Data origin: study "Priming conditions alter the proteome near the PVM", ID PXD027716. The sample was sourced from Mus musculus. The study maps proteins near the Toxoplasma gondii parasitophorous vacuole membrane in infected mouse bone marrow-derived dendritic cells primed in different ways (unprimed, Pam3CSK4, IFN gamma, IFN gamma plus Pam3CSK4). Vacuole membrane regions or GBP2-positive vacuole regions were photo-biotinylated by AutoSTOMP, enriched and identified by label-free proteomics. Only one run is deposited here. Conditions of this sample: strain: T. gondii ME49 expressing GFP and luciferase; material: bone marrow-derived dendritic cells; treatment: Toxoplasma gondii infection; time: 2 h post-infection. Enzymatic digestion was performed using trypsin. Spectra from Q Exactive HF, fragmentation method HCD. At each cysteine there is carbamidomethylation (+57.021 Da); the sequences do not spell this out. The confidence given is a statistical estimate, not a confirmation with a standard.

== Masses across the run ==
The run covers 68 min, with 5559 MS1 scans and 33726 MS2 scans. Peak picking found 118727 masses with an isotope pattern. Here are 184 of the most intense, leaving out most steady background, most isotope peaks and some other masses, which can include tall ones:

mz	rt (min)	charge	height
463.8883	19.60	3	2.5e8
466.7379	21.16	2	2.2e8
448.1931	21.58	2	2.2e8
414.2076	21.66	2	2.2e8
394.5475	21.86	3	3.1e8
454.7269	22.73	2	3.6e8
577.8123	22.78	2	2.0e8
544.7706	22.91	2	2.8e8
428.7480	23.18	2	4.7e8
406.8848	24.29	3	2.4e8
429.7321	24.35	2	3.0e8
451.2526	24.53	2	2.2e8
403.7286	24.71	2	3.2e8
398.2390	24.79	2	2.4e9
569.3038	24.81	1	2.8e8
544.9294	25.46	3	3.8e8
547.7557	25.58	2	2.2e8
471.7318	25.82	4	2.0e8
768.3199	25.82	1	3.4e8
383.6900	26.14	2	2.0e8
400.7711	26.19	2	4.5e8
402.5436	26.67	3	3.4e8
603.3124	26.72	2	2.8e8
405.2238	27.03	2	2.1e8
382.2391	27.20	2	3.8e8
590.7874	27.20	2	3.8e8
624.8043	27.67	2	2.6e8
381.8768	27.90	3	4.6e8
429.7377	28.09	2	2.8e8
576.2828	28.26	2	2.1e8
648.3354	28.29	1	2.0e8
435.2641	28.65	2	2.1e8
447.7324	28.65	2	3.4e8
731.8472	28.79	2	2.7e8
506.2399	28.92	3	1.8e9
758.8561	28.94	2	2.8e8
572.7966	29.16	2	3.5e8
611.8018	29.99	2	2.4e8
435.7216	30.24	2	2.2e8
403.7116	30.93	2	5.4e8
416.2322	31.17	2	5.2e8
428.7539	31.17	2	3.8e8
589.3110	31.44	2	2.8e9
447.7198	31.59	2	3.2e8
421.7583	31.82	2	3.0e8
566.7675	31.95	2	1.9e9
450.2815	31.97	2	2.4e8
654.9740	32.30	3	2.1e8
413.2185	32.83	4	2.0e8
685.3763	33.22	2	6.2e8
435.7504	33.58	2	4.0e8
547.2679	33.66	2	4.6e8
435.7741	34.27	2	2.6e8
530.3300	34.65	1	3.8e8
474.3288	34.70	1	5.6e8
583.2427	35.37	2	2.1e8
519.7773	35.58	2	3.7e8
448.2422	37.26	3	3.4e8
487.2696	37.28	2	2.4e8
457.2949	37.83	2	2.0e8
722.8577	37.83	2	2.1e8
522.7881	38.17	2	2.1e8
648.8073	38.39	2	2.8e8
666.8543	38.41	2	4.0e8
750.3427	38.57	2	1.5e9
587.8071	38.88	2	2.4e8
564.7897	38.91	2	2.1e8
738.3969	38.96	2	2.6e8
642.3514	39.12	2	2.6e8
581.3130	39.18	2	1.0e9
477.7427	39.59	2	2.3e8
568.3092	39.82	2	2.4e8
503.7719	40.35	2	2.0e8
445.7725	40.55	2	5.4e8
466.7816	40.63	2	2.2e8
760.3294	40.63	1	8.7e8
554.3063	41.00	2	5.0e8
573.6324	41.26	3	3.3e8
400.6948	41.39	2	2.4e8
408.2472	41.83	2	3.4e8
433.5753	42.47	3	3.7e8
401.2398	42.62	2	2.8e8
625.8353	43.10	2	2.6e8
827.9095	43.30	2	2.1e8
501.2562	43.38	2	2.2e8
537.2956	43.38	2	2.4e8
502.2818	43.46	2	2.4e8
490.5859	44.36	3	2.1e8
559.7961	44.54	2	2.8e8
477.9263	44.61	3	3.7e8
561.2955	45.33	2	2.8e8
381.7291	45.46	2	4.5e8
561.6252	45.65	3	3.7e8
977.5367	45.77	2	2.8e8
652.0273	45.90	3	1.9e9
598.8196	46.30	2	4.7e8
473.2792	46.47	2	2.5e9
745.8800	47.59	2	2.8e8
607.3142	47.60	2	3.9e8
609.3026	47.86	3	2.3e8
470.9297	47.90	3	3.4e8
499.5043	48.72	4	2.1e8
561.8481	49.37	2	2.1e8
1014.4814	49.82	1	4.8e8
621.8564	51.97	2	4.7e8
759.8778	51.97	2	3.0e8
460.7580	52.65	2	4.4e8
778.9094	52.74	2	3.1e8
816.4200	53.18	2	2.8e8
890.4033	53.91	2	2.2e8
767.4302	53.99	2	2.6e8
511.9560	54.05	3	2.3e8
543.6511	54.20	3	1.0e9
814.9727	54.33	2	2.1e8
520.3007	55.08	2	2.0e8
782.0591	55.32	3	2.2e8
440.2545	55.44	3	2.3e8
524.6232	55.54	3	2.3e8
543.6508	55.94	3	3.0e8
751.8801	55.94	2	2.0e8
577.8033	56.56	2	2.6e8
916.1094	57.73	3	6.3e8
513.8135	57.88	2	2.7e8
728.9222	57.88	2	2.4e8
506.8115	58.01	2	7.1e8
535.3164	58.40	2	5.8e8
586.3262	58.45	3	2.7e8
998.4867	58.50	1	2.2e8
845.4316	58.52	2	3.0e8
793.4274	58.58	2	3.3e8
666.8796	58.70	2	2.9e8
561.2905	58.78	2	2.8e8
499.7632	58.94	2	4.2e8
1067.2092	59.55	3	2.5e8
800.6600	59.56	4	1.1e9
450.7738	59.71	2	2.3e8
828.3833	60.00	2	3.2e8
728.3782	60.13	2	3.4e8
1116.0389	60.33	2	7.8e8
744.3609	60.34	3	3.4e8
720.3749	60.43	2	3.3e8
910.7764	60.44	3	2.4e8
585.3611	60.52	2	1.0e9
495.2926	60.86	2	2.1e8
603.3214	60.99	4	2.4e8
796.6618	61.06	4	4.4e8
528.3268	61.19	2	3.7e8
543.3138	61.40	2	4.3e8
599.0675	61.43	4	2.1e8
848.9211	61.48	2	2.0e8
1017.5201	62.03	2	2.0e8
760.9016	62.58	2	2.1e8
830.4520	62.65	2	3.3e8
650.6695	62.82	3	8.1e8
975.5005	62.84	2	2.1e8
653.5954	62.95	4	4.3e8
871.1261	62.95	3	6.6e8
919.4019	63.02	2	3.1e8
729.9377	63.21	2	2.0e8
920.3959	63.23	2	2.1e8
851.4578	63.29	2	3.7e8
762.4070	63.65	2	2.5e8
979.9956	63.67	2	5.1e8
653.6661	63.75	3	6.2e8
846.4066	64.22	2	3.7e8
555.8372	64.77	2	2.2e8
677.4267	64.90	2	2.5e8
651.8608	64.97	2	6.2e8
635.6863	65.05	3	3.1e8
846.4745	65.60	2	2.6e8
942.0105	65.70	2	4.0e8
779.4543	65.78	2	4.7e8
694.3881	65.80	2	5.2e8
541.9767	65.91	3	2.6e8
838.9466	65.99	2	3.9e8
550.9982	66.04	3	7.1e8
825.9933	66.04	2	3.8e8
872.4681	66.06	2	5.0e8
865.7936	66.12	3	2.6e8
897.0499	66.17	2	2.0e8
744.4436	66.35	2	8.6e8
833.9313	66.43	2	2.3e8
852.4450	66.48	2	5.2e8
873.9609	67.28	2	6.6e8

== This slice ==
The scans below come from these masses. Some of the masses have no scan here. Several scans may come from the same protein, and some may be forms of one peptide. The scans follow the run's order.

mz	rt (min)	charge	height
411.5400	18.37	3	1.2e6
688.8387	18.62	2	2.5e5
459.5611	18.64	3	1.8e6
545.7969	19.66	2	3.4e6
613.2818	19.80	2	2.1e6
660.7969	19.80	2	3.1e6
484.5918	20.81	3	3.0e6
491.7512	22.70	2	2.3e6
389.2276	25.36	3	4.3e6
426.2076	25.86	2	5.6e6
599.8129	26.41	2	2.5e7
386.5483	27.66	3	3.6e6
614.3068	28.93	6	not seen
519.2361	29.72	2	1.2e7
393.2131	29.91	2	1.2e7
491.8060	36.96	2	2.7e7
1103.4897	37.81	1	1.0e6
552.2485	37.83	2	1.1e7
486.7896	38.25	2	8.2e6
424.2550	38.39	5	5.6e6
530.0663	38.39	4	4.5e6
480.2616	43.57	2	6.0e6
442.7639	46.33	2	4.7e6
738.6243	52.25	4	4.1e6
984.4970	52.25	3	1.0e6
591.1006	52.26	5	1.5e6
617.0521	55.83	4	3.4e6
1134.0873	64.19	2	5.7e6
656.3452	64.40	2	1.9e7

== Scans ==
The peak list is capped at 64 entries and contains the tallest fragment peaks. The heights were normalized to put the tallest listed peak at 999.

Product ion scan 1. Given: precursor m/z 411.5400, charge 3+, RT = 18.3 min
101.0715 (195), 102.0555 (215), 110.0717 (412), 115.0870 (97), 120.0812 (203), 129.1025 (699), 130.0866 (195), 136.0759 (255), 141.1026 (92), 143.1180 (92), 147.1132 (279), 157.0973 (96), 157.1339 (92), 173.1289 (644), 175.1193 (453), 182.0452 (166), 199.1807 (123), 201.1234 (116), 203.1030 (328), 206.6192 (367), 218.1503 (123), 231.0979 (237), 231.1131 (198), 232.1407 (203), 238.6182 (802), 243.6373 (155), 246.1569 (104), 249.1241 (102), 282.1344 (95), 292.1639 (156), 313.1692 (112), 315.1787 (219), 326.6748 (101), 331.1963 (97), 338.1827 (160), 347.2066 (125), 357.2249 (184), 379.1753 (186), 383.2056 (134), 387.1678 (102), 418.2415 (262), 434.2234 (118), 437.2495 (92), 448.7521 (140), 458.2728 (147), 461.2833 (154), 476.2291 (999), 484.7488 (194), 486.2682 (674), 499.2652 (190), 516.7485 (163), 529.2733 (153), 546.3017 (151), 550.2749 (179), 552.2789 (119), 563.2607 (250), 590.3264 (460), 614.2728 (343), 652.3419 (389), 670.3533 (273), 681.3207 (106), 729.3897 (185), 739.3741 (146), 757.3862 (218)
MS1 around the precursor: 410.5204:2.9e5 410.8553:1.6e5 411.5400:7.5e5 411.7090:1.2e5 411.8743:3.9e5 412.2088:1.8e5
Putative IDs:
#1 SLREPSSPM[Oxidation]GR - 0.99
Source protein: DENN domain-containing protein 4B (Dennd4b, Q3U1Y4)
Peak annotations:
E immonium: 102.0555
a2: 173.1289
y1: 175.1193
b2: 201.1234
y4-CH4SO^2: 206.6192
y2: 232.1407
y4^2: 238.6182
b4^2: 243.6373
y5^2: 282.1344
b5^2: 292.1639
y3-CH4SO: 315.1787
b6-H2O^2: 326.6748
b3: 357.2249
y3: 379.1753
internal REP: 383.2056
a4: 458.2728
y4: 476.2291
y9-CH4SO^2: 484.7488
b4: 486.2682
y5-CH4SO: 499.2652
y9^2: 516.7485
y5: 563.2607
b6-H2O: 652.3419
b6: 670.3533
a7: 729.3897
b7-H2O: 739.3741
b7: 757.3862

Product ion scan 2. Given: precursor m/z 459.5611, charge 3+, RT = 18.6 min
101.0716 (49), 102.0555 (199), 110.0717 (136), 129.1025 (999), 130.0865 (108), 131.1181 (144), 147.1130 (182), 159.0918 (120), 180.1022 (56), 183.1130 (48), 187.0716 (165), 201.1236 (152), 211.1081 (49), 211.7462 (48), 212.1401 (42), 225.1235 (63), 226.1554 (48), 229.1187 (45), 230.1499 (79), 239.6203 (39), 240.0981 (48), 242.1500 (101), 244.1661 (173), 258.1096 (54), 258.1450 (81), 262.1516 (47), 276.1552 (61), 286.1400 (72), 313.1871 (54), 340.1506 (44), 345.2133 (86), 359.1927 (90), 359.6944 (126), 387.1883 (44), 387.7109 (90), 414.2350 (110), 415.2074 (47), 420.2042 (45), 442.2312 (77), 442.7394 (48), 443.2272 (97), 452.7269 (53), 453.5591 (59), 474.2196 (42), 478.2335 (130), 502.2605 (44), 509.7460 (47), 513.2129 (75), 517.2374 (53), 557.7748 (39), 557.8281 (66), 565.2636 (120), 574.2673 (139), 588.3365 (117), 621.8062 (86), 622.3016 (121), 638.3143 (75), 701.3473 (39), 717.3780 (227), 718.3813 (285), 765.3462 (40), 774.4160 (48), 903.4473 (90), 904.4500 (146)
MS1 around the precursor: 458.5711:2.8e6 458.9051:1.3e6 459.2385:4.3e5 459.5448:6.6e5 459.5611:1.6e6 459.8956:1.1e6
Putative IDs:
#1 TKEDEWKDTPK - 0.99
Source protein: Intermembrane lipid transfer protein VPS13C (Vps13c, Q8BX70)
Peak annotations:
E immonium: 102.0555
y1-H2O: 129.1025
y1-NH3: 130.0865
y1: 147.1130
W immonium: 159.0918
b3^2: 180.1022
b2-H2O: 212.1401
y2-H2O: 226.1554
b2: 230.1499
y2: 244.1661
y3: 345.2133
b3: 359.1927
y6^2: 387.7109
y4-H2O: 442.2312
y7-H2O^2: 443.2272
precursor-H2O^3: 453.5591
b4: 474.2196
y8^2: 509.7460
y9-H2O^2: 565.2636
y9^2: 574.2673
y5: 588.3365
y10^2: 638.3143
y6: 774.4160

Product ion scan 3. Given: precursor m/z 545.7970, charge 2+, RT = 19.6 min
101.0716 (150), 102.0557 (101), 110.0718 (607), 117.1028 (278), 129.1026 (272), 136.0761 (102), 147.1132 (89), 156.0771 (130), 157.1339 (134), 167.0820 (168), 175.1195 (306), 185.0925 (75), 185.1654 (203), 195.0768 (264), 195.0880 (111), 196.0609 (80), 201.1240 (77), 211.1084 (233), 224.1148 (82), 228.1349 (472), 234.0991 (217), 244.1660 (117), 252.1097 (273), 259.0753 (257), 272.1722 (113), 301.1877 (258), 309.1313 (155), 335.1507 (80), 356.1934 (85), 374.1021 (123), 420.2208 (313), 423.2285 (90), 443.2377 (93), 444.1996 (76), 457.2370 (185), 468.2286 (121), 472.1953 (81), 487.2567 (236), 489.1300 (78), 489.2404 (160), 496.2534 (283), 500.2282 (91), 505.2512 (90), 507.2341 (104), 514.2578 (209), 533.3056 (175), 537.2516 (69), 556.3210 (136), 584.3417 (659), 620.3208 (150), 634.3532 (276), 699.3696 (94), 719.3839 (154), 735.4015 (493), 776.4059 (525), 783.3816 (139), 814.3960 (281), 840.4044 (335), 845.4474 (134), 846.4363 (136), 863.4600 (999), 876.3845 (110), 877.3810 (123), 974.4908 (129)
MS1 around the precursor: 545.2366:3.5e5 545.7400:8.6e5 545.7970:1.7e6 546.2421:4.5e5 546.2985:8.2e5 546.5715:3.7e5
Putative IDs:
#1 VQQTTISASR - 0.99
Source protein: Lysophosphatidylcholine acyltransferase 2 (Lpcat2, Q8BYI6)
Peak annotations:
Q immonium: 101.0716
y1: 175.1195
b2-NH3: 211.1084
b2: 228.1349
b3: 356.1934
y4: 420.2208
y8-H2O^2: 423.2285
b4: 457.2370
y9-H2O^2: 487.2567
y5: 533.3056
y6: 634.3532
y7: 735.4015
y8-H2O: 845.4474
y8-NH3: 846.4363
y8: 863.4600
y9-NH3: 974.4908

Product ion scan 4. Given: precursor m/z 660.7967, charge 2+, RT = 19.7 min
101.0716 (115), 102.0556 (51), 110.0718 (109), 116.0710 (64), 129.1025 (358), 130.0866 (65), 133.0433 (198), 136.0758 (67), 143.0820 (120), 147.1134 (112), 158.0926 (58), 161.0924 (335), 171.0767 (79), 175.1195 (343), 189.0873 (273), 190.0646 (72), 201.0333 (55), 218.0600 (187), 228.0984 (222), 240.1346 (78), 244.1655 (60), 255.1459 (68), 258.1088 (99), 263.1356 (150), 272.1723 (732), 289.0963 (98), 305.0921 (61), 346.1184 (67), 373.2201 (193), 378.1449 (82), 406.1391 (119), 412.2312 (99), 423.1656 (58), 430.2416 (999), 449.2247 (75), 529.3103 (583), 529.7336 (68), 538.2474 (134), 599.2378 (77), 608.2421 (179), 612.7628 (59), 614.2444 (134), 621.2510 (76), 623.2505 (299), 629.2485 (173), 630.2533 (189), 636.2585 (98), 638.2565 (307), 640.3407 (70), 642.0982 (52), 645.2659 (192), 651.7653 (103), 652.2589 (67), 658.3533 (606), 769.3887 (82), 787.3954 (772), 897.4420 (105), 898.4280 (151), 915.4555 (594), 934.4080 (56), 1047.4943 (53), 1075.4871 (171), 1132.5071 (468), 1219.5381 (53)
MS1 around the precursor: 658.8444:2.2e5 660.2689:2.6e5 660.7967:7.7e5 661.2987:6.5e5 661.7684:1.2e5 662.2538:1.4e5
Putative IDs:
#1 TSGCQEEVGTPR - 0.99
Source protein: DENN domain-containing protein 4B (Dennd4b, Q3U1Y4)
Peak annotations:
Q immonium: 101.0716
E immonium: 102.0556
C(cam) immonium: 133.0433
y1-NH3: 158.0926
a2: 161.0924
b2-H2O: 171.0767
y1: 175.1195
b2: 189.0873
internal GC-CO: 190.0646
internal GC: 218.0600
b3-H2O: 228.0984
y2-NH3: 255.1459
internal QE: 258.1088
y2: 272.1723
internal CQ: 289.0963
internal SGC: 305.0921
internal GCQ: 346.1184
y3: 373.2201
a4: 378.1449
b4: 406.1391
y4-H2O: 412.2312
y4: 430.2416
y8-H2O^2: 449.2247
y5: 529.3103
y9-NH3^2: 529.7336
y9^2: 538.2474
y6-H2O: 640.3407
y6: 658.3533
y7-H2O: 769.3887
y7: 787.3954
y8-H2O: 897.4420
y8-NH3: 898.4280
y8: 915.4555
y9: 1075.4871
y10: 1132.5071
y11: 1219.5381

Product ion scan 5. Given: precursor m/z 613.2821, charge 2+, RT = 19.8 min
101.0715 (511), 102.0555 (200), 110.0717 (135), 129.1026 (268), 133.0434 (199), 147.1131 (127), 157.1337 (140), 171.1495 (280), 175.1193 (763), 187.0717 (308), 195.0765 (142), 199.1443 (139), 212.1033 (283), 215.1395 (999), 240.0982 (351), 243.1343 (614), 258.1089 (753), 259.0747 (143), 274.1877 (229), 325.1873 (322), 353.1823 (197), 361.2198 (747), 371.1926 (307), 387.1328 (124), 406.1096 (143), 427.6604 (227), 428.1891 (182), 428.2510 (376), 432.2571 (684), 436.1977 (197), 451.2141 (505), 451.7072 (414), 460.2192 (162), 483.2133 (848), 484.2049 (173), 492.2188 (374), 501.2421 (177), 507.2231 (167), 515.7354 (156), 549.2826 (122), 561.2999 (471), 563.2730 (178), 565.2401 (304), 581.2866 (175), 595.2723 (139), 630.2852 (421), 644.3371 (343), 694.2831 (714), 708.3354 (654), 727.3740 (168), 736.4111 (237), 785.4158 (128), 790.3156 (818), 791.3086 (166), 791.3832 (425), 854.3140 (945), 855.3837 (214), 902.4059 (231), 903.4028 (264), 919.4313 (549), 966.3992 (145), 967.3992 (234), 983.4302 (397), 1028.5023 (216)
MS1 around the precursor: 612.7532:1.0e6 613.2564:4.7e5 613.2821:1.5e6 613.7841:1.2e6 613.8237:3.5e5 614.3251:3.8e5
Putative IDs:
#1 LEQM[Oxidation]M[Oxidation]EASVR - 0.99
Source protein: Intermembrane lipid transfer protein VPS13C (Vps13c, Q8BX70)
Peak annotations:
Q immonium: 101.0715
E immonium: 102.0555
y1: 175.1193
a2: 215.1395
b2: 243.1343
y2: 274.1877
b3-H2O: 353.1823
y3: 361.2198
b3: 371.1926
y7^2: 428.1891
y4: 432.2571
y8-CH4SO^2: 460.2192
y8-H2O^2: 483.2133
y8^2: 492.2188
y5: 561.2999
precursor-CH4SO^2: 581.2866
y6-CH4SO: 644.3371
y6: 708.3354
y8-CH4SO: 919.4313
y8-NH3: 966.3992
y8: 983.4302
Looks chimeric with: EGALCEENM[Oxidation]R (2+, m/z 612.75): b2 187.0717, b3 258.1089, y3 436.1977, y4 565.2401, y5 694.2831, y6 854.3140, y7 967.3992

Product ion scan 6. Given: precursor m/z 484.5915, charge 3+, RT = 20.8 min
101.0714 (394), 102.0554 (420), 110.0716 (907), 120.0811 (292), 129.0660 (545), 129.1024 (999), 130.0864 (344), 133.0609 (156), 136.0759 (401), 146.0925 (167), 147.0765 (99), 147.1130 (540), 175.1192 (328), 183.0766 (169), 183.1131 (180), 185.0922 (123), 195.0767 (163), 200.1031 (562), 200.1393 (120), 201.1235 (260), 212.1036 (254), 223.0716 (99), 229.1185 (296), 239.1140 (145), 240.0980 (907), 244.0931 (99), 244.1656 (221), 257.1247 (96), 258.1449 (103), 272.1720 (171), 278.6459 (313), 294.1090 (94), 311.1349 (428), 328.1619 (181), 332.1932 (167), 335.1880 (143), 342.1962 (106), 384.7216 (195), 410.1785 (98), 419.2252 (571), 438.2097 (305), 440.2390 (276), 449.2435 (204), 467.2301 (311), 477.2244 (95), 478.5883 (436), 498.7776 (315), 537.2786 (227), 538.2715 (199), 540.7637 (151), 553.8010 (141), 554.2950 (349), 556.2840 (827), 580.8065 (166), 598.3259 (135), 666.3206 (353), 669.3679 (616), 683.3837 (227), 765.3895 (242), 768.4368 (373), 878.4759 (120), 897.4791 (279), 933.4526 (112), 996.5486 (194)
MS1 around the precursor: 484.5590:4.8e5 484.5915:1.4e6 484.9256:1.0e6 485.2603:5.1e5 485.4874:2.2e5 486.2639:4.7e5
Putative IDs:
#1 QQAQVEVIHSGQK - 0.99
Source protein: Intermembrane lipid transfer protein VPS13C (Vps13c, Q8BX70)
Peak annotations:
a1: 101.0714
E immonium: 102.0554
H immonium: 110.0716
y1-H2O: 129.1024
y1-NH3: 130.0864
y1: 147.1130
internal QA: 200.1031
internal VE-CO: 201.1235
internal VE: 229.1185
b2-H2O: 239.1140
b2-NH3: 240.0980
b2: 257.1247
y2-NH3: 258.1449
y5^2: 278.6459
b3-NH3: 311.1349
b3: 328.1619
y3: 332.1932
y6^2: 335.1880
y7^2: 384.7216
internal HSGQ: 410.1785
y4: 419.2252
b4-H2O: 438.2097
y8-H2O^2: 440.2390
y8^2: 449.2435
precursor-H2O^3: 478.5883
y9^2: 498.7776
b5-H2O: 537.2786
y10-H2O^2: 553.8010
y10-NH3^2: 554.2950
y5: 556.2840
y11^2: 598.3259
b6-H2O: 666.3206
y6: 669.3679
b7-H2O: 765.3895
y7: 768.4368
b8-H2O: 878.4759
y8: 897.4791
y9: 996.5486

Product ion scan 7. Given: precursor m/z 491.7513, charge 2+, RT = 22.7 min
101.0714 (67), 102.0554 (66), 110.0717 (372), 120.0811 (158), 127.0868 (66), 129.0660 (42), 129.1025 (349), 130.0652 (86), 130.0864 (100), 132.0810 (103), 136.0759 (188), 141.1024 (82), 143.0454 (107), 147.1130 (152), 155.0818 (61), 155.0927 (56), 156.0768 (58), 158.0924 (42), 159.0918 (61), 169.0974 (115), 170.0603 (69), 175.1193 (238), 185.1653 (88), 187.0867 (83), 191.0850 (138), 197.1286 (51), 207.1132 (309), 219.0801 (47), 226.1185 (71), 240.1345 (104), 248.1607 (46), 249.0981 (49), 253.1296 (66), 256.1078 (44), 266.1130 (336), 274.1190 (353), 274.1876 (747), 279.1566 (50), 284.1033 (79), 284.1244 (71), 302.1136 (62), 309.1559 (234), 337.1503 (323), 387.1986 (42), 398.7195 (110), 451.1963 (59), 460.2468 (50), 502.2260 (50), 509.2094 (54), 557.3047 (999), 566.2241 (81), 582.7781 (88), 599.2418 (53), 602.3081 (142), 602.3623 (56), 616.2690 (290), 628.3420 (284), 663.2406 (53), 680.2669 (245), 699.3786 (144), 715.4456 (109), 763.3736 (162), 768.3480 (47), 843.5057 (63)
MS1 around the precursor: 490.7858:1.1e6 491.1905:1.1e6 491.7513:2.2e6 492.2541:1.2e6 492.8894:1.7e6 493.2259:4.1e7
Putative IDs:
#1 EGPAAPADVR - 0.99
Source protein: Granulocyte-macrophage colony-stimulating factor receptor subunit alpha (Csf2ra, Q00941)
Peak annotations:
a1: 102.0554
y1-NH3: 158.0924
y1: 175.1193
internal GPA: 226.1185
internal PAA: 240.1345
b3-H2O: 266.1130
y2: 274.1876
y5^2: 279.1566
b3: 284.1244
b4-H2O: 337.1503
y8^2: 398.7195
y4: 460.2468
y5: 557.3047
y6: 628.3420
y7: 699.3786

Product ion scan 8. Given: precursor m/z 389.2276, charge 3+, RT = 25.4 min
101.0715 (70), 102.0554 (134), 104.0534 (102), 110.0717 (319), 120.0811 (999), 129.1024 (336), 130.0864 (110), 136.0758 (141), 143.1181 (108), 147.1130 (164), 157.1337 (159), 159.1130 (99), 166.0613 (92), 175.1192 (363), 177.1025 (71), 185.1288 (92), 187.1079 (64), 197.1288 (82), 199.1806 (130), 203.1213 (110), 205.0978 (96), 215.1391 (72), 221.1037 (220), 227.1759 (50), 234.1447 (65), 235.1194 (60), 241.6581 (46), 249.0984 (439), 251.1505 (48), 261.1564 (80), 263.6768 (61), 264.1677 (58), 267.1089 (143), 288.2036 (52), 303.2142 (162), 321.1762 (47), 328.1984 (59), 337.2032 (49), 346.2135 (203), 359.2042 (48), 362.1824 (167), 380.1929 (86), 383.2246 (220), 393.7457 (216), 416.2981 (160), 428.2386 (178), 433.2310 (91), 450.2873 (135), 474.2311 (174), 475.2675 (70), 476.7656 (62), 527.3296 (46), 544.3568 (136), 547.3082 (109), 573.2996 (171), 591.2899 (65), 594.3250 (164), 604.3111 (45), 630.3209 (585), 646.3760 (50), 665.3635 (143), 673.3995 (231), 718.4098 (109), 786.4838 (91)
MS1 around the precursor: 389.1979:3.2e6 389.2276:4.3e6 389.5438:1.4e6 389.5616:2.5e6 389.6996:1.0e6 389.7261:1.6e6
Putative IDs:
#1 EHILEQLKR - 0.99
Source protein: Intermembrane lipid transfer protein VPS13C (Vps13c, Q8BX70)
Peak annotations:
Q immonium: 101.0715
a1: 102.0554
H immonium: 110.0717
y1: 175.1192
b2-H2O: 249.0984
y4-NH3^2: 264.1677
b2: 267.1089
y2: 303.2142
y5-H2O^2: 328.1984
y5^2: 337.2032
y8^3: 346.2135
b3-H2O: 362.1824
b3: 380.1929
precursor-H2O^3: 383.2246
y6^2: 393.7457
y3: 416.2981
y7^2: 450.2873
b4-H2O: 475.2675
y4-NH3: 527.3296
y4: 544.3568
b5-H2O: 604.3111
y5: 673.3995
y6: 786.4838

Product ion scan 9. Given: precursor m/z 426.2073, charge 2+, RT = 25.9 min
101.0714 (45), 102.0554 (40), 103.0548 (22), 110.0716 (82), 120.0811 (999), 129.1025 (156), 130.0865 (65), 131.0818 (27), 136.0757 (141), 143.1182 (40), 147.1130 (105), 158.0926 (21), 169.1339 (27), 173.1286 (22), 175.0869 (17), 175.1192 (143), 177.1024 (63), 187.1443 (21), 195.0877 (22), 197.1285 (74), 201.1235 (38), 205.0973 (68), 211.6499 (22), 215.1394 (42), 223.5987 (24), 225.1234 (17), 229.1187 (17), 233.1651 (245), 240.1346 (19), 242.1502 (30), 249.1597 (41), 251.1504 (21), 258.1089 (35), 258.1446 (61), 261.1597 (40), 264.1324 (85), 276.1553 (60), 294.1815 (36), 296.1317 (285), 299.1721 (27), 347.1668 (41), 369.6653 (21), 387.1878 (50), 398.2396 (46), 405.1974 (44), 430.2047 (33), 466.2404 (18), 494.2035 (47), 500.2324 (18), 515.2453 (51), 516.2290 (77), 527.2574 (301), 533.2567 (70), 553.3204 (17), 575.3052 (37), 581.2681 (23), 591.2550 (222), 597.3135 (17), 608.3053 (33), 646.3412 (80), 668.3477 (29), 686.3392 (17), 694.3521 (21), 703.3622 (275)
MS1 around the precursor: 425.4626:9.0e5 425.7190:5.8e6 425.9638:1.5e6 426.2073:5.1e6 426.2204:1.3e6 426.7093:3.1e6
Putative IDs:
#1 IFPM[Oxidation]GDR - 0.80
Peak annotations:
F immonium: 120.0811
y1-NH3: 158.0926
y1: 175.1192
a2: 233.1651
b2: 261.1597
y5-CH4SO^2: 264.1324
y5^2: 296.1317
y3: 347.1668
y6^2: 369.6653
y4-CH4SO: 430.2047
y4: 494.2035
y5-CH4SO: 527.2574
y5: 591.2550

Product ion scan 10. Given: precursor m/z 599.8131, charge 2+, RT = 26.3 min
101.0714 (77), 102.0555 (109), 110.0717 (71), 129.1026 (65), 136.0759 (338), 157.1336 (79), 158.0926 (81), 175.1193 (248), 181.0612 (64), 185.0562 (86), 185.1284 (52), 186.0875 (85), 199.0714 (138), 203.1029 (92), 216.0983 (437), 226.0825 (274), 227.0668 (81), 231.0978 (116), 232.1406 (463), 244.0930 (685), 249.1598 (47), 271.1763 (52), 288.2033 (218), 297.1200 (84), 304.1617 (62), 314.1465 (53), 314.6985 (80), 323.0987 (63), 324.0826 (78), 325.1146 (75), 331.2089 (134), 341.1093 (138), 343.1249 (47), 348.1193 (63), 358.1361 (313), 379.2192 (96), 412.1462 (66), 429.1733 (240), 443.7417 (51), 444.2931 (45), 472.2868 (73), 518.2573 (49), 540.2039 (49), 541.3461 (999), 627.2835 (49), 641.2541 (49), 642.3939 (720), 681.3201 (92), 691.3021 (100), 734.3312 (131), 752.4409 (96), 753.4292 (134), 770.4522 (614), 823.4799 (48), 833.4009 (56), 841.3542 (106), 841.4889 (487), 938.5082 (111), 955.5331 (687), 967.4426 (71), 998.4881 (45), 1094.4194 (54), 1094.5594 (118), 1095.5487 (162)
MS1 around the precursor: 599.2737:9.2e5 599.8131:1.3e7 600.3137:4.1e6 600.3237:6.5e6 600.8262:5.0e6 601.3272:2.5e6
Putative IDs:
#1 NENAQTPLVGR - 0.99
Source protein: Lysophosphatidylcholine acyltransferase 2 (Lpcat2, Q8BYI6)
Peak annotations:
Q immonium: 101.0714
E immonium: 102.0555
y1-NH3: 158.0926
y1: 175.1193
internal NA: 186.0875
a2: 216.0983
b2-H2O: 226.0825
b2-NH3: 227.0668
y2: 232.1406
b2: 244.0930
y5^2: 271.1763
internal NAQ: 314.1465
y3: 331.2089
b3-NH3: 341.1093
b3: 358.1361
b4-NH3: 412.1462
b4: 429.1733
y4: 444.2931
b5-NH3: 540.2039
y5: 541.3461
b6-NH3: 641.2541
y6: 642.3939
y7-H2O: 752.4409
y7-NH3: 753.4292
y7: 770.4522
y8-H2O: 823.4799
y8: 841.4889
y9-NH3: 938.5082
y9: 955.5331

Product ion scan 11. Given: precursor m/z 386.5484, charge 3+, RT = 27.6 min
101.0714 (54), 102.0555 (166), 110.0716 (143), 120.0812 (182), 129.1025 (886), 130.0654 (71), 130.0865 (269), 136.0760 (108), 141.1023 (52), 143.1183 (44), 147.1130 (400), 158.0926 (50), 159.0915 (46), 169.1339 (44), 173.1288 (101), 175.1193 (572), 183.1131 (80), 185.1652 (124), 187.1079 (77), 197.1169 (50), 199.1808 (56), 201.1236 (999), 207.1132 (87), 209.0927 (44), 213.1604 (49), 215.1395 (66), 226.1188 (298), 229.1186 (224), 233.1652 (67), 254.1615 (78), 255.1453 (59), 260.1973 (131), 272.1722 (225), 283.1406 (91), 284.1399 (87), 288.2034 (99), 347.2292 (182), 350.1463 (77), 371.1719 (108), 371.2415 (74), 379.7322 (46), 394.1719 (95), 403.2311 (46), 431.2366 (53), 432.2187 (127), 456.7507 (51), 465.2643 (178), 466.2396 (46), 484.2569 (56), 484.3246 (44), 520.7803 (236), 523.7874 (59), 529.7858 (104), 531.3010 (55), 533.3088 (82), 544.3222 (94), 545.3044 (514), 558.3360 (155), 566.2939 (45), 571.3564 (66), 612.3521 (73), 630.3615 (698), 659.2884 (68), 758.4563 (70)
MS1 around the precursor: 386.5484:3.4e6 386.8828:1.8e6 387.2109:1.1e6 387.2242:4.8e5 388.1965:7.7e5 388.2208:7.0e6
Putative IDs:
#1 VEGNKPWSLK - 0.99
Source protein: Intermembrane lipid transfer protein VPS13C (Vps13c, Q8BX70)
Peak annotations:
E immonium: 102.0555
y1-H2O: 129.1025
y1-NH3: 130.0865
y1: 147.1130
W immonium: 159.0915
a2: 201.1236
b2: 229.1186
y2: 260.1973
y3: 347.2292
internal PWS: 371.1719
y6^2: 379.7322
y8-NH3^2: 456.7507
y8^2: 465.2643
internal PWSL: 484.2569
y9-H2O^2: 520.7803
y9^2: 529.7858
y4: 533.3088
y5-H2O: 612.3521
y5: 630.3615
y6: 758.4563

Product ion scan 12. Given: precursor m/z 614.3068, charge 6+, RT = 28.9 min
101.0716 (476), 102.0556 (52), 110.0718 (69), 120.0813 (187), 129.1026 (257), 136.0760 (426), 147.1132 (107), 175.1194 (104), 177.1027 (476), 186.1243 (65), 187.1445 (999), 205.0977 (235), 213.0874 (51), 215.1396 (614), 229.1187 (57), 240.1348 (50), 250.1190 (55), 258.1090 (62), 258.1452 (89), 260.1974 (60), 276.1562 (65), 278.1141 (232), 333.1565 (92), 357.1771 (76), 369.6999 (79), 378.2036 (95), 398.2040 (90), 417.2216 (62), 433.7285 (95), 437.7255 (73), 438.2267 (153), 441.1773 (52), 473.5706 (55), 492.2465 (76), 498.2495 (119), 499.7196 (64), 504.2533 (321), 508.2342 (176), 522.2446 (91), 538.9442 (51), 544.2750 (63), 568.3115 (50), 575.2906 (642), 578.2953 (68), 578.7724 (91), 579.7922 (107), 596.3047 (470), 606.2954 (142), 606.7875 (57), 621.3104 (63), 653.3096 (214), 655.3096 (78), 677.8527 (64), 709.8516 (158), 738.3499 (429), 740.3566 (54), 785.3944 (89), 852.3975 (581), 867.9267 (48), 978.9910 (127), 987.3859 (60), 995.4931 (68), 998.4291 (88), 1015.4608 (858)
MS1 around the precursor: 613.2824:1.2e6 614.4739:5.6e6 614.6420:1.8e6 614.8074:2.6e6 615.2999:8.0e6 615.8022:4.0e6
Putative IDs:
#1 GFQPSRPTAQQEPDGKPASSPVIM[Oxidation]ASQTTHKEEK - 0.90
Source protein: Coatomer subunit beta' (Copb2, O55029)
Peak annotations:
Q immonium: 101.0716
E immonium: 102.0556
H immonium: 110.0718
F immonium: 120.0813
y1-H2O: 129.1026
y1: 147.1132
a2: 177.1027
b2: 205.0977
y2-H2O: 258.1452
y2: 276.1562
b3: 333.1565
internal PTAQ: 398.2040
y12^3: 473.5706
y8-NH3^2: 492.2465
y14^3: 538.9442
y9^2: 544.2750
y10^2: 579.7922
y11-CH4SO^2: 621.3104
y11^2: 653.3096
internal PTAQQE: 655.3096
y12-CH4SO^2: 677.8527
y12^2: 709.8516
y22^3: 785.3944
y18^2: 978.9910

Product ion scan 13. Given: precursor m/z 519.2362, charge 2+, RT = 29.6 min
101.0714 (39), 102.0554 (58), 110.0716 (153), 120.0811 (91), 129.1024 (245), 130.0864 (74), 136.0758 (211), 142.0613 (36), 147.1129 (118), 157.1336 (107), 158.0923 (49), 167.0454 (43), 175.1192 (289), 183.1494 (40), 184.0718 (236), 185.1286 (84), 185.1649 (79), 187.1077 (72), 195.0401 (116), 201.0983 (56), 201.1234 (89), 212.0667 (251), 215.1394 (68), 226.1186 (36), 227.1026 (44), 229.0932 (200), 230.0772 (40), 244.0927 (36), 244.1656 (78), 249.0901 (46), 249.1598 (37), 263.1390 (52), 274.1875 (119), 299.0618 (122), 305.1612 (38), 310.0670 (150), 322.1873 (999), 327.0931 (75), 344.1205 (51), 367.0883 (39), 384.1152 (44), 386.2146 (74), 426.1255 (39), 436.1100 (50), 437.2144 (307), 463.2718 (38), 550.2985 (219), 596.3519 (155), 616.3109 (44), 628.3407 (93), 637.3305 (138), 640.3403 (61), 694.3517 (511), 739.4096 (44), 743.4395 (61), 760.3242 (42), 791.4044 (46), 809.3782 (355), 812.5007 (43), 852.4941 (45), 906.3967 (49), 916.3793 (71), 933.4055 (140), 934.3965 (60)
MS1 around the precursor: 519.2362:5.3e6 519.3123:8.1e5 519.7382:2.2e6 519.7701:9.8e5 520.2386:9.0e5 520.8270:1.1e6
Putative IDs:
#1 NNDGSIDFR - 0.99
Source protein: Lysophosphatidylcholine acyltransferase 2 (Lpcat2, Q8BYI6)
Peak annotations:
F immonium: 120.0811
y1-NH3: 158.0923
y1: 175.1192
a2: 201.0983
internal SI: 201.1234
b2-NH3: 212.0667
b2: 229.0932
internal ND: 230.0772
y2-NH3: 305.1612
y2: 322.1873
b3-NH3: 327.0931
b3: 344.1205
b4-NH3: 384.1152
y3: 437.2144
y4: 550.2985
y5: 637.3305
y6: 694.3517
y7: 809.3782
y8-NH3: 906.3967

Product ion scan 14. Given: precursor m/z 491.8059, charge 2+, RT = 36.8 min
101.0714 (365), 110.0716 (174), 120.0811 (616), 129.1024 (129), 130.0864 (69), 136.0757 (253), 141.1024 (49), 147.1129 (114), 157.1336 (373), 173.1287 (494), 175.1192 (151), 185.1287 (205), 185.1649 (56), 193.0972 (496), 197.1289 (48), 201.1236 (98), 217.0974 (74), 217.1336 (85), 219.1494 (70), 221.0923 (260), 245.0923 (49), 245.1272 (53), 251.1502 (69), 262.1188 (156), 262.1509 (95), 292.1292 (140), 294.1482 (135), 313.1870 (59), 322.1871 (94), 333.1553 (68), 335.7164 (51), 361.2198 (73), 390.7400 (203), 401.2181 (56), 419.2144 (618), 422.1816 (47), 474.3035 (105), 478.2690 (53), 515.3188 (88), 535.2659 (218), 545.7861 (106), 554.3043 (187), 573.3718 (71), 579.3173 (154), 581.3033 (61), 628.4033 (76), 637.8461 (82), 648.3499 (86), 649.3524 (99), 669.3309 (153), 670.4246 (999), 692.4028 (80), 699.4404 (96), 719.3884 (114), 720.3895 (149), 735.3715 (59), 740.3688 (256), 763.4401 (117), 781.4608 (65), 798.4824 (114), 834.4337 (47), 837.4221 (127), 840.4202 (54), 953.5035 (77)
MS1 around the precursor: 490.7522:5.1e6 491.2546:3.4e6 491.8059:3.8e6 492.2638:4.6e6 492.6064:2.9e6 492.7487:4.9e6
Putative IDs:
#1 ALQPVLVSR - 0.99
Source protein: Lysophosphatidylcholine acyltransferase 2 (Lpcat2, Q8BYI6)
Peak annotations:
Q immonium: 101.0714
a2: 157.1336
y1: 175.1192
b2: 185.1287
y2-NH3: 245.1272
y2: 262.1509
b3: 313.1870
y6^2: 335.7164
y3: 361.2198
y7-H2O^2: 390.7400
y4: 474.3035
y5: 573.3718
y6: 670.4246
y7-NH3: 781.4608
y7: 798.4824
Looks chimeric with: GYALTAIM[Oxidation]K (2+, m/z 492.26): y1 147.1129, b2 221.0923, b3 292.1292, y2 294.1482, y4 478.2690, y5 579.3173, y6 692.4028, y7 763.4401, b8 837.4221

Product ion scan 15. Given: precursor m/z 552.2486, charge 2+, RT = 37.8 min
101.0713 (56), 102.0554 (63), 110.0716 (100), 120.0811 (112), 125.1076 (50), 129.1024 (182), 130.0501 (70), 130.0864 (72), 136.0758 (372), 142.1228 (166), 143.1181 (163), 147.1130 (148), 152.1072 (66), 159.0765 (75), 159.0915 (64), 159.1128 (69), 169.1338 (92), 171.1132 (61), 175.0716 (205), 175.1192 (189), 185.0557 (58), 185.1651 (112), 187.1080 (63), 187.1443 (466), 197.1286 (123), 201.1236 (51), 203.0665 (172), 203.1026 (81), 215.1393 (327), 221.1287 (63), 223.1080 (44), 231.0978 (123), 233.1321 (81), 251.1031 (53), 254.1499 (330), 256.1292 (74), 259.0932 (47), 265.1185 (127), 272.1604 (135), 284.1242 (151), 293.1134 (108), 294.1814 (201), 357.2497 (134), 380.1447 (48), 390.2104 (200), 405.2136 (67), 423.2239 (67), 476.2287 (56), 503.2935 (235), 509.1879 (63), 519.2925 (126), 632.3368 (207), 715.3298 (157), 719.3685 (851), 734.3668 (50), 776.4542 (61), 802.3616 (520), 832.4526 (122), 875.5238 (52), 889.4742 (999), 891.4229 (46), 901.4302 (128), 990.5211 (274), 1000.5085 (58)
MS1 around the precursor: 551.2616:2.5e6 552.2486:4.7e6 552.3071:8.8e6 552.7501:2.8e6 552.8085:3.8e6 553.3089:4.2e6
Putative IDs:
#1 DSVSYEEFK - 0.99
Source protein: Lysophosphatidylcholine acyltransferase 2 (Lpcat2, Q8BYI6)
Peak annotations:
E immonium: 102.0554
F immonium: 120.0811
y1-H2O: 129.1024
y1-NH3: 130.0864
Y immonium: 136.0758
y1: 147.1130
a2: 175.0716
b2-H2O: 185.0557
b2: 203.0665
b3-H2O: 284.1242
y2: 294.1814
internal SYE: 380.1447
y3-H2O: 405.2136
y3: 423.2239
internal SYEE: 509.1879
y5: 715.3298
y6: 802.3616
y7: 901.4302
Looks chimeric with: LTGLSEISQR (2+, m/z 552.31): y1 175.1192, b2 215.1393, b3 272.1604, y3 390.2104, y4 503.2935, y5 632.3368, y6 719.3685, y7 832.4526, y8 889.4742, y9 990.5211

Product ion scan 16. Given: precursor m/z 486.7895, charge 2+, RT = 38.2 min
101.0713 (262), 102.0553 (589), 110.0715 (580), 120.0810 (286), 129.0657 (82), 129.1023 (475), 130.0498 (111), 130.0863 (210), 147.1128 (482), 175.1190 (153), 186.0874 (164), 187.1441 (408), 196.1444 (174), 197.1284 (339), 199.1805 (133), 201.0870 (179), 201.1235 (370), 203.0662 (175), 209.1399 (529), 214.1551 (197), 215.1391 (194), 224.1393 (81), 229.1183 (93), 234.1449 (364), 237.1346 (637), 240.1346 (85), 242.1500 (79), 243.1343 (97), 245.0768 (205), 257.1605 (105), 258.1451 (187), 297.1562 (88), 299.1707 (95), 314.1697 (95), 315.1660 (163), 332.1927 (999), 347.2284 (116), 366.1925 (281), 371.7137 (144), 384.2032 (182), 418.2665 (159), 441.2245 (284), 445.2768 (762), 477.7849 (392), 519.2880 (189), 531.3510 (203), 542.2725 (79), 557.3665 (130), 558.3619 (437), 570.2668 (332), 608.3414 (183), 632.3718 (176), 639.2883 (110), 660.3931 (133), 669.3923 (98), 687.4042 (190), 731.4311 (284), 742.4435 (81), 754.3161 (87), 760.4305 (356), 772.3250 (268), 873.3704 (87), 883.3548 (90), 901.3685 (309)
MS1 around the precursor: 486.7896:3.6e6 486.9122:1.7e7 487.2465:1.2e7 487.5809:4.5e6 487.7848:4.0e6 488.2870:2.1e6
Putative IDs:
#1 QLAELAISK - 0.99
Source protein: Coatomer subunit beta' (Copb2, O55029)
Peak annotations:
a1: 101.0713
E immonium: 102.0553
y1-H2O: 129.1023
y1-NH3: 130.0863
y1: 147.1128
y4-NH3^2: 201.1235
a2: 214.1551
b2-H2O: 224.1393
y2: 234.1449
b2: 242.1500
internal LAE: 314.1697
y3: 347.2284
y4: 418.2665
precursor-H2O^2: 477.7849
y5: 531.3510
b6-H2O: 608.3414
y6: 660.3931
y7: 731.4311

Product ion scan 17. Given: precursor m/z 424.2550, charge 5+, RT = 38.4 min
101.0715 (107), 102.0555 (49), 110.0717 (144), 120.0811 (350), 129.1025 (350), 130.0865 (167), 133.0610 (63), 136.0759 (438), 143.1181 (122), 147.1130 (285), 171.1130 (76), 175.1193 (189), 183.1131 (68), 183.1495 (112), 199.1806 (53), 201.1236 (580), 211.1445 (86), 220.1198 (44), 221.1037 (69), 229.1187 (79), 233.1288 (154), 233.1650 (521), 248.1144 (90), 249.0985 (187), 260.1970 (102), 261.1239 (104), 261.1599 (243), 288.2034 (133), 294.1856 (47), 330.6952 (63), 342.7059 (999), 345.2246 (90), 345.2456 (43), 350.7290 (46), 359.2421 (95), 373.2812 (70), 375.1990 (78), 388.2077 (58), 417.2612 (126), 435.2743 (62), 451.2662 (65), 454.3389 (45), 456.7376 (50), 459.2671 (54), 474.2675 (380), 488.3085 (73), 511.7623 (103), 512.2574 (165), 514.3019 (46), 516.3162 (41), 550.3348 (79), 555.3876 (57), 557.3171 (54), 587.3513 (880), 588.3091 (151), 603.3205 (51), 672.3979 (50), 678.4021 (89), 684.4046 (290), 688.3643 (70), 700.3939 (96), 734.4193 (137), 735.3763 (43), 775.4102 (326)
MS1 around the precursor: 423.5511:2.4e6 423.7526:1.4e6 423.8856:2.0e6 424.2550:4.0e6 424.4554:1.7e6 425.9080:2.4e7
Putative IDs:
#1 KKPIHLISSSDRPGLDLLK - 0.90
Source protein: Intermembrane lipid transfer protein VPS13C (Vps13c, Q8BX70)
Peak annotations:
H immonium: 110.0717
b2^2: 129.1025
y1-NH3: 130.0865
y1: 147.1130
y2: 260.1970
b5-NH3^2: 294.1856
b6-NH3^2: 350.7290
b6^2: 359.2421
y3: 373.2812
y4: 488.3085
y10^2: 557.3171

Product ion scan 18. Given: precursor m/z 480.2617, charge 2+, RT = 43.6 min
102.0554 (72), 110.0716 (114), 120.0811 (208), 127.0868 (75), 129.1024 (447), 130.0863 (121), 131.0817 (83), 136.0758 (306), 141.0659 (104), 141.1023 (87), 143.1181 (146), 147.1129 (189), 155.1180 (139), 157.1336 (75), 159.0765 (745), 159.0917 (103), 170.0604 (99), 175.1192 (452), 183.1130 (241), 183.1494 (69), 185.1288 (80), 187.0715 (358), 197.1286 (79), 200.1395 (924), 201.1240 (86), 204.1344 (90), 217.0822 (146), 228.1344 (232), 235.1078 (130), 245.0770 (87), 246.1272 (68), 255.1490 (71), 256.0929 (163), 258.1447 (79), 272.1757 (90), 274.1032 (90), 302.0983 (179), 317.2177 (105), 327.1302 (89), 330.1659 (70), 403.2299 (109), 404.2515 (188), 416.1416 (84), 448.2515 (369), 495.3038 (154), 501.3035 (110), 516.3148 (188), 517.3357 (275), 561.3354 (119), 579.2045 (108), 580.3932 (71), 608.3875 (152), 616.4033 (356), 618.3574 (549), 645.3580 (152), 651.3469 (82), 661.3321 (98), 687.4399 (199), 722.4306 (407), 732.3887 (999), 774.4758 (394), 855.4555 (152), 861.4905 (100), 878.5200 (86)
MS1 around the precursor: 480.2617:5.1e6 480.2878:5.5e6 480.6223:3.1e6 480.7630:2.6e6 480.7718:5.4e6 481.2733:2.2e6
Putative IDs:
#1 NLSELIDR - 0.98
Source protein: Vacuolar protein sorting-associated protein 53 homolog (Vps53, Q8CCB4)
Peak annotations:
E immonium: 102.0554
y1: 175.1192
a2: 200.1395
b2: 228.1344
internal LSE: 330.1659
y3: 403.2299
y4: 516.3148
y5: 645.3580
y6: 732.3887
Looks chimeric with: DASAVLSGIK (2+, m/z 480.77): y1 147.1129, b2 187.0715, b3 274.1032, y3 317.2177, y4 404.2515, y5 517.3357, y6 616.4033, y7 687.4399, y8 774.4758

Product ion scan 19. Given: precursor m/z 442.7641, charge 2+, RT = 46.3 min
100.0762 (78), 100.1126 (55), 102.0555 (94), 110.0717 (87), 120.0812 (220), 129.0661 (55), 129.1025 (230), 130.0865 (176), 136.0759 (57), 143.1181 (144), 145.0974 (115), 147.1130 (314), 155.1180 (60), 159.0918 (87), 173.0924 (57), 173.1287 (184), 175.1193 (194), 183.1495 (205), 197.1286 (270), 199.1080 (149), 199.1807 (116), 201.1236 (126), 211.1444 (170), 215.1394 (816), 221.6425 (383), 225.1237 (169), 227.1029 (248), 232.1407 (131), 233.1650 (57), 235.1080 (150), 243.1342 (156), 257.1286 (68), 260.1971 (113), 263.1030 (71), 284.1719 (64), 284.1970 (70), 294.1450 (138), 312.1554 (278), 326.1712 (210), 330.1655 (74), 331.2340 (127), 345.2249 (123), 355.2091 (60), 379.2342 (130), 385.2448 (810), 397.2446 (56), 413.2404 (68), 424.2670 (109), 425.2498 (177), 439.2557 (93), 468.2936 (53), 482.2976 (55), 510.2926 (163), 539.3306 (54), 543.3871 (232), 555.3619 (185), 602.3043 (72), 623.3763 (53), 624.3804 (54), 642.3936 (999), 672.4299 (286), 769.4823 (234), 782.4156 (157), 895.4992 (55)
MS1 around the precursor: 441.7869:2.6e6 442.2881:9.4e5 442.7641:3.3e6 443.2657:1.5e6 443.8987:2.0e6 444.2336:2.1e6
Putative IDs:
#1 ELSLPLGR - 0.99
Source protein: E3 ISG15--protein ligase Herc6 (Herc6, F2Z461)
Peak annotations:
a1: 102.0555
y1: 175.1193
a2: 215.1394
y4^2: 221.6425
b2-H2O: 225.1237
y2: 232.1407
b2: 243.1342
b3-H2O: 312.1554
b3: 330.1655
y3: 345.2249
y4-H2O: 424.2670
y4-NH3: 425.2498
y5: 555.3619
y6-H2O: 624.3804
y6: 642.3936
Looks chimeric with: LPEVIALK (2+, m/z 441.79): y1 147.1130, b2 211.1444, y2 260.1971, y3 331.2340, b4 439.2557, y5 543.3871, b6 623.3763, y6 672.4299, y7 769.4823

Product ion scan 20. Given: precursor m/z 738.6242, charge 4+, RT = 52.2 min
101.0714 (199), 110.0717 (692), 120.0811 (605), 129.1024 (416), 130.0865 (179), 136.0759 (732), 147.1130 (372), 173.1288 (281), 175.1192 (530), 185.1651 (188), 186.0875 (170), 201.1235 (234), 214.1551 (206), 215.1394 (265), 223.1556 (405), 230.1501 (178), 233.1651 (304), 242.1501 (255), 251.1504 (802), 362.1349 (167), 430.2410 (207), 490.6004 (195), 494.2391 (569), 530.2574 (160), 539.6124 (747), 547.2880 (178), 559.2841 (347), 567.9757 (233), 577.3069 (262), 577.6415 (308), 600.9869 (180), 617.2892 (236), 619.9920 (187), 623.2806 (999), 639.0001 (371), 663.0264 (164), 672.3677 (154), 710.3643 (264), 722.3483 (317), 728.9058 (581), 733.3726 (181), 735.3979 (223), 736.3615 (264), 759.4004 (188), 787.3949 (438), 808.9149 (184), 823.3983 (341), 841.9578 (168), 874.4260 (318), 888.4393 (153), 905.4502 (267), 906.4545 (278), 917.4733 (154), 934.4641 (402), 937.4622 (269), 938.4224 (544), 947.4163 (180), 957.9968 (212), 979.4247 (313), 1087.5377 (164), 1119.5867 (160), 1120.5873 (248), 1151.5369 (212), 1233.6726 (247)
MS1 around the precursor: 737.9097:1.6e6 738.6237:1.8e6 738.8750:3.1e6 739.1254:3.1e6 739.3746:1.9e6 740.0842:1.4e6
Putative IDs:
#1 HLTTSITTLNHLHM[Oxidation]LAGGVDSLEAM[Oxidation]TR - 0.99
Source protein: Vacuolar protein sorting-associated protein 53 homolog (Vps53, Q8CCB4)
Peak annotations:
H immonium: 110.0717
internal SI-CO: 173.1288
y1: 175.1192
internal AGG: 186.0875
internal SI: 201.1235
internal LT: 215.1394
a2: 223.1556
internal LAG: 242.1501
b2: 251.1504
y4-CH4SO: 430.2410
b13^3: 490.6004
y4: 494.2391
b14^3: 539.6124
y5-CH4SO: 559.2841
b15^3: 577.3069
b15^3 13C: 577.6415
b16^3: 600.9869
b17^3: 619.9920
y5: 623.2806
b18^3: 639.0001
y6-CH4SO: 672.3677
b20^3: 710.3643
b13^2: 735.3979
y6: 736.3615
y7-CH4SO: 759.4004
b14^2: 808.9149
y7: 823.3983
y8-CH4SO: 874.4260
y8: 938.4224
b18^2: 957.9968
y11-CH4SO: 1087.5377
y11: 1151.5369

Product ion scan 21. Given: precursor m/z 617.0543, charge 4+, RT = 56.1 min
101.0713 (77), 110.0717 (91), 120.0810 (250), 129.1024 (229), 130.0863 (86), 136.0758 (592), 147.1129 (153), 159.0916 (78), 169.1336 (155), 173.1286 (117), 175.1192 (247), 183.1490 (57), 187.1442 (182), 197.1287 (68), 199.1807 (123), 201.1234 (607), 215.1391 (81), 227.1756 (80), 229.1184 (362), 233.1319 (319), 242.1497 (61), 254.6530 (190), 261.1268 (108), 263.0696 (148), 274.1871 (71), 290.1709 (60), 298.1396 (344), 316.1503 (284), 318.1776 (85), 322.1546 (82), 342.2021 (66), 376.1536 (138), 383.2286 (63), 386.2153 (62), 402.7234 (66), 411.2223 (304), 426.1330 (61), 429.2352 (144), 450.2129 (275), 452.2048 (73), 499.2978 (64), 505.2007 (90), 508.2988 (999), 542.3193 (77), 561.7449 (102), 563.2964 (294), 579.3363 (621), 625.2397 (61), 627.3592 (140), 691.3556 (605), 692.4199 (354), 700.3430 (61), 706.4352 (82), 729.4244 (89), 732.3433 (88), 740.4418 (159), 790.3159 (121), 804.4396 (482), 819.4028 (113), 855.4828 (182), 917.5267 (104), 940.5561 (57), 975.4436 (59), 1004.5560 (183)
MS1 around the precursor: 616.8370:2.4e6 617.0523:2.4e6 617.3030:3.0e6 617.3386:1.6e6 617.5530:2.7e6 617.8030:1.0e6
Putative IDs:
#1 MLDEM[Dioxidation]KDNLLLDM[Oxidation]YLAPHVR - 0.15
#2 M[Dioxidation]LDEMKDNLLLDM[Oxidation]YLAPHVR - 0.15
#3 M[Oxidation]LDEM[Dioxidation]KDNLLLDMYLAPHVR - 0.10
The fragments leave the site open.
Source protein: COP9 signalosome complex subunit 1 (Gps1, Q99LD4), if the peptide is right
Peak annotations, taking the likeliest candidate:
H immonium: 110.0717
Y immonium: 136.0758
y1: 175.1192
y4^2: 254.6530
y2: 274.1871
y5^2: 290.1709
internal LLD: 342.2021
internal LDM[Oxidation]: 376.1536
internal DM[Oxidation]Y: 426.1330
b8^2: 505.2007
y4: 508.2988
b9^2: 561.7449
y5: 579.3363
y6: 692.4199
b12^2: 732.3433
y7: 855.4828

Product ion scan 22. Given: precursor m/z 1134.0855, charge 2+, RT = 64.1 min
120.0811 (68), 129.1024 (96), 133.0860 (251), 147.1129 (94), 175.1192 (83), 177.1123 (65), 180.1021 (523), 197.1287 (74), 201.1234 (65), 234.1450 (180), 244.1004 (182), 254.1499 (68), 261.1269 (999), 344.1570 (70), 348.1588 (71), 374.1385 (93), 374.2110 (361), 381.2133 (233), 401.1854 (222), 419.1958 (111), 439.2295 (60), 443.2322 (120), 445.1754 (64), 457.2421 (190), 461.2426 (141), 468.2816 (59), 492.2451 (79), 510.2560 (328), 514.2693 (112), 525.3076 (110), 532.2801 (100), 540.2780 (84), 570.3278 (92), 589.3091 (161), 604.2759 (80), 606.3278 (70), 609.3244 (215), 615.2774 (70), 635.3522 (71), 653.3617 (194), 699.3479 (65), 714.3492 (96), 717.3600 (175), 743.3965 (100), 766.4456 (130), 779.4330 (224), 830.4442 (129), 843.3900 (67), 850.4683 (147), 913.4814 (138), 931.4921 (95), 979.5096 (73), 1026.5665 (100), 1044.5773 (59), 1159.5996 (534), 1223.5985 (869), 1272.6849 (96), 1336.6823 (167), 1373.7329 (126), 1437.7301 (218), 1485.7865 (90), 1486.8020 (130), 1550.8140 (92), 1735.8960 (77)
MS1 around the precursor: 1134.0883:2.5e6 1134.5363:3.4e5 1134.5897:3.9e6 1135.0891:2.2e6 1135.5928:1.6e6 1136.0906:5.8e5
Putative IDs:
#1 LM[Oxidation]ISAGQLTLPM[Oxidation]EAGLVEFSK - 0.99
Source protein: Lysophosphatidylcholine acyltransferase 2 (Lpcat2, Q8BYI6)
Peak annotations:
F immonium: 120.0811
y1-H2O: 129.1024
y1: 147.1129
b2-CH4SO: 197.1287
internal IS: 201.1234
y2: 234.1450
b2: 261.1269
internal SAGQ: 344.1570
internal M[Oxidation]IS: 348.1588
internal PM[Oxidation]E: 374.1385
b3: 374.2110
y3: 381.2133
internal M[Oxidation]ISA: 419.1958
b4-H2O: 443.2322
internal PM[Oxidation]EA: 445.1754
b4: 461.2426
b5-CH4SO: 468.2816
y4-H2O: 492.2451
y4: 510.2560
b5-H2O: 514.2693
b5: 532.2801
y5: 609.3244
internal PM[Oxidation]EAGL: 615.2774
b7-CH4SO: 653.3617
b7-H2O: 699.3479
b7: 717.3600
b8-CH4SO: 766.4456
y7: 779.4330
b8: 830.4442
y8: 850.4683
b9-H2O: 913.4814
b9: 931.4921
y9: 979.5096
b10-H2O: 1026.5665
b10: 1044.5773
y11-CH4SO: 1159.5996
y11: 1223.5985
y12-CH4SO: 1272.6849
y12: 1336.6823
y13-CH4SO: 1373.7329
y13: 1437.7301
y14: 1550.8140
y16: 1735.8960

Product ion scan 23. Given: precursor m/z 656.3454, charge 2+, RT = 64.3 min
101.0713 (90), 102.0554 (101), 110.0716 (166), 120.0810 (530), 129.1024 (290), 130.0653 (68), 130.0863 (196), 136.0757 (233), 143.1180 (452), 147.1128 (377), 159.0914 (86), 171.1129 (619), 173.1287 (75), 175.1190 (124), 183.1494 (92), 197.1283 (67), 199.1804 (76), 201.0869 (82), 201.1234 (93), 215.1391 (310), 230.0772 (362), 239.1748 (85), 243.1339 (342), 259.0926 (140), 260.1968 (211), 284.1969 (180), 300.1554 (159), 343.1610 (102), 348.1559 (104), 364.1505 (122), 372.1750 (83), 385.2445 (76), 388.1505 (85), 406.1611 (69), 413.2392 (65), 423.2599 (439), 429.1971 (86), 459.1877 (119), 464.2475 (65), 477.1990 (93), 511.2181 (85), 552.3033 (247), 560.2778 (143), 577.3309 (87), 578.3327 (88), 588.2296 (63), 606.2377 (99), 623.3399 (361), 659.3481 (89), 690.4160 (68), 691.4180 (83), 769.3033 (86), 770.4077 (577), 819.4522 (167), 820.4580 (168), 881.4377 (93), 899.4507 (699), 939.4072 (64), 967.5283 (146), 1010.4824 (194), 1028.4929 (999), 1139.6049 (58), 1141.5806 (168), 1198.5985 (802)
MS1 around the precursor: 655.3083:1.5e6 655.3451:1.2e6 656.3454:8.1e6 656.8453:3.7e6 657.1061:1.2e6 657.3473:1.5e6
Putative IDs:
#1 IGIEEFAEYLK - 0.99
Source protein: Lysophosphatidylcholine acyltransferase 2 (Lpcat2, Q8BYI6)
Peak annotations:
E immonium: 102.0554
F immonium: 120.0810
y1-H2O: 129.1024
y1-NH3: 130.0863
Y immonium: 136.0757
a2: 143.1180
y1: 147.1128
b2: 171.1129
internal AE: 201.0869
internal IE-CO: 215.1391
internal IE: 243.1339
internal EE: 259.0926
y2: 260.1968
b3: 284.1969
internal GIE: 300.1554
internal EFA: 348.1559
internal AEY: 364.1505
internal IEE: 372.1750
a4: 385.2445
internal EEF-H2O: 388.1505
internal EEF: 406.1611
b4: 413.2392
y3: 423.2599
internal GIEE: 429.1971
internal EEFA: 477.1990
internal FAEY: 511.2181
y4: 552.3033
y5: 623.3399
y6: 770.4077
y7-H2O: 881.4377
y7: 899.4507
y8-H2O: 1010.4824
y8: 1028.4929
y9: 1141.5806
y10: 1198.5985
Looks chimeric with: DNLFEIITTSR (2+, m/z 654.84): y1 175.1190, b2 230.0772, b3 343.1610, y4 464.2475, y5 577.3309, y6 690.4160, y7 819.4522

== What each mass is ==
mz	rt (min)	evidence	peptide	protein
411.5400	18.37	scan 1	SLREPSSPM[Oxidation]GR	Dennd4b
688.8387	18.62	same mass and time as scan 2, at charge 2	TKEDEWKDTPK	Vps13c
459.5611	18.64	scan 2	TKEDEWKDTPK	Vps13c
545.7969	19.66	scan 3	VQQTTISASR	Lpcat2
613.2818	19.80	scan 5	LEQM[Oxidation]M[Oxidation]EASVR	Vps13c
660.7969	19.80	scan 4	TSGCQEEVGTPR	Dennd4b
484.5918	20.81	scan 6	QQAQVEVIHSGQK	Vps13c
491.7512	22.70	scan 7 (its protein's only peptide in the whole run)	EGPAAPADVR	Csf2ra (rests on one peptide)
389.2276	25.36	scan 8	EHILEQLKR	Vps13c
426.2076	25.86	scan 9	IFPM[Oxidation]GDR (uncertain)	-
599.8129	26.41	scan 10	NENAQTPLVGR	Lpcat2
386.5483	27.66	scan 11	VEGNKPWSLK	Vps13c
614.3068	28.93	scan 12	GFQPSRPTAQQEPDGKPASSPVIM[Oxidation]ASQTTHKEEK	Copb2
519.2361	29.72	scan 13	NNDGSIDFR	Lpcat2
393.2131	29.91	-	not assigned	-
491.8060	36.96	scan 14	ALQPVLVSR	Lpcat2
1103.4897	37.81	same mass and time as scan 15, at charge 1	DSVSYEEFK	Lpcat2
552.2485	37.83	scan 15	DSVSYEEFK	Lpcat2
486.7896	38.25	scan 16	QLAELAISK	Copb2
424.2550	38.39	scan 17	KKPIHLISSSDRPGLDLLK	Vps13c
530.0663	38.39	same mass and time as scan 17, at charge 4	KKPIHLISSSDRPGLDLLK	Vps13c
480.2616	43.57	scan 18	NLSELIDR	Vps53
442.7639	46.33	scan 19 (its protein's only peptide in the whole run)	ELSLPLGR	Herc6 (rests on one peptide)
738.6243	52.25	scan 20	HLTTSITTLNHLHM[Oxidation]LAGGVDSLEAM[Oxidation]TR	Vps53
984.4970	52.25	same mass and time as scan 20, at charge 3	HLTTSITTLNHLHM[Oxidation]LAGGVDSLEAM[Oxidation]TR	Vps53
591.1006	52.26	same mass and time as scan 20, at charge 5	HLTTSITTLNHLHM[Oxidation]LAGGVDSLEAM[Oxidation]TR	Vps53
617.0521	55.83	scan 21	MLDEM[Dioxidation]KDNLLLDM[Oxidation]YLAPHVR (only a guess)	Gps1, if the peptide is right
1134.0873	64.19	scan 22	LM[Oxidation]ISAGQLTLPM[Oxidation]EAGLVEFSK	Lpcat2
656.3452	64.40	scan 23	IGIEEFAEYLK	Lpcat2

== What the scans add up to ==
- Scans 1 and 4: 2 peptides of DENN domain-containing protein 4B (Dennd4b, Q3U1Y4). These scans cover residues 945-955 and 1041-1052 of its 1499 residues.
- Scans 2, 5, 6, 8, 11 and 17: 6 peptides of Intermembrane lipid transfer protein VPS13C (Vps13c, Q8BX70). These scans cover residues 272-280, 446-458, 973-991, 2138-2147, 2218-2228 and 2338-2347 of its 3748 residues.
- Scans 3, 10, 13, 14, 15, 22 and 23: 7 peptides of Lysophosphatidylcholine acyltransferase 2 (Lpcat2, Q8BYI6). These scans cover residues 45-54, 167-177, 181-189, 328-348, 379-389, 406-414 and 479-487 of its 544 residues.
- Scans 12 and 16: 2 peptides of Coatomer subunit beta' (Copb2, O55029). These scans cover residues 672-680 and 841-874 of its 905 residues.
- Scans 18 and 20: 2 peptides of Vacuolar protein sorting-associated protein 53 homolog (Vps53, Q8CCB4). These scans cover residues 141-167 and 439-446 of its 832 residues.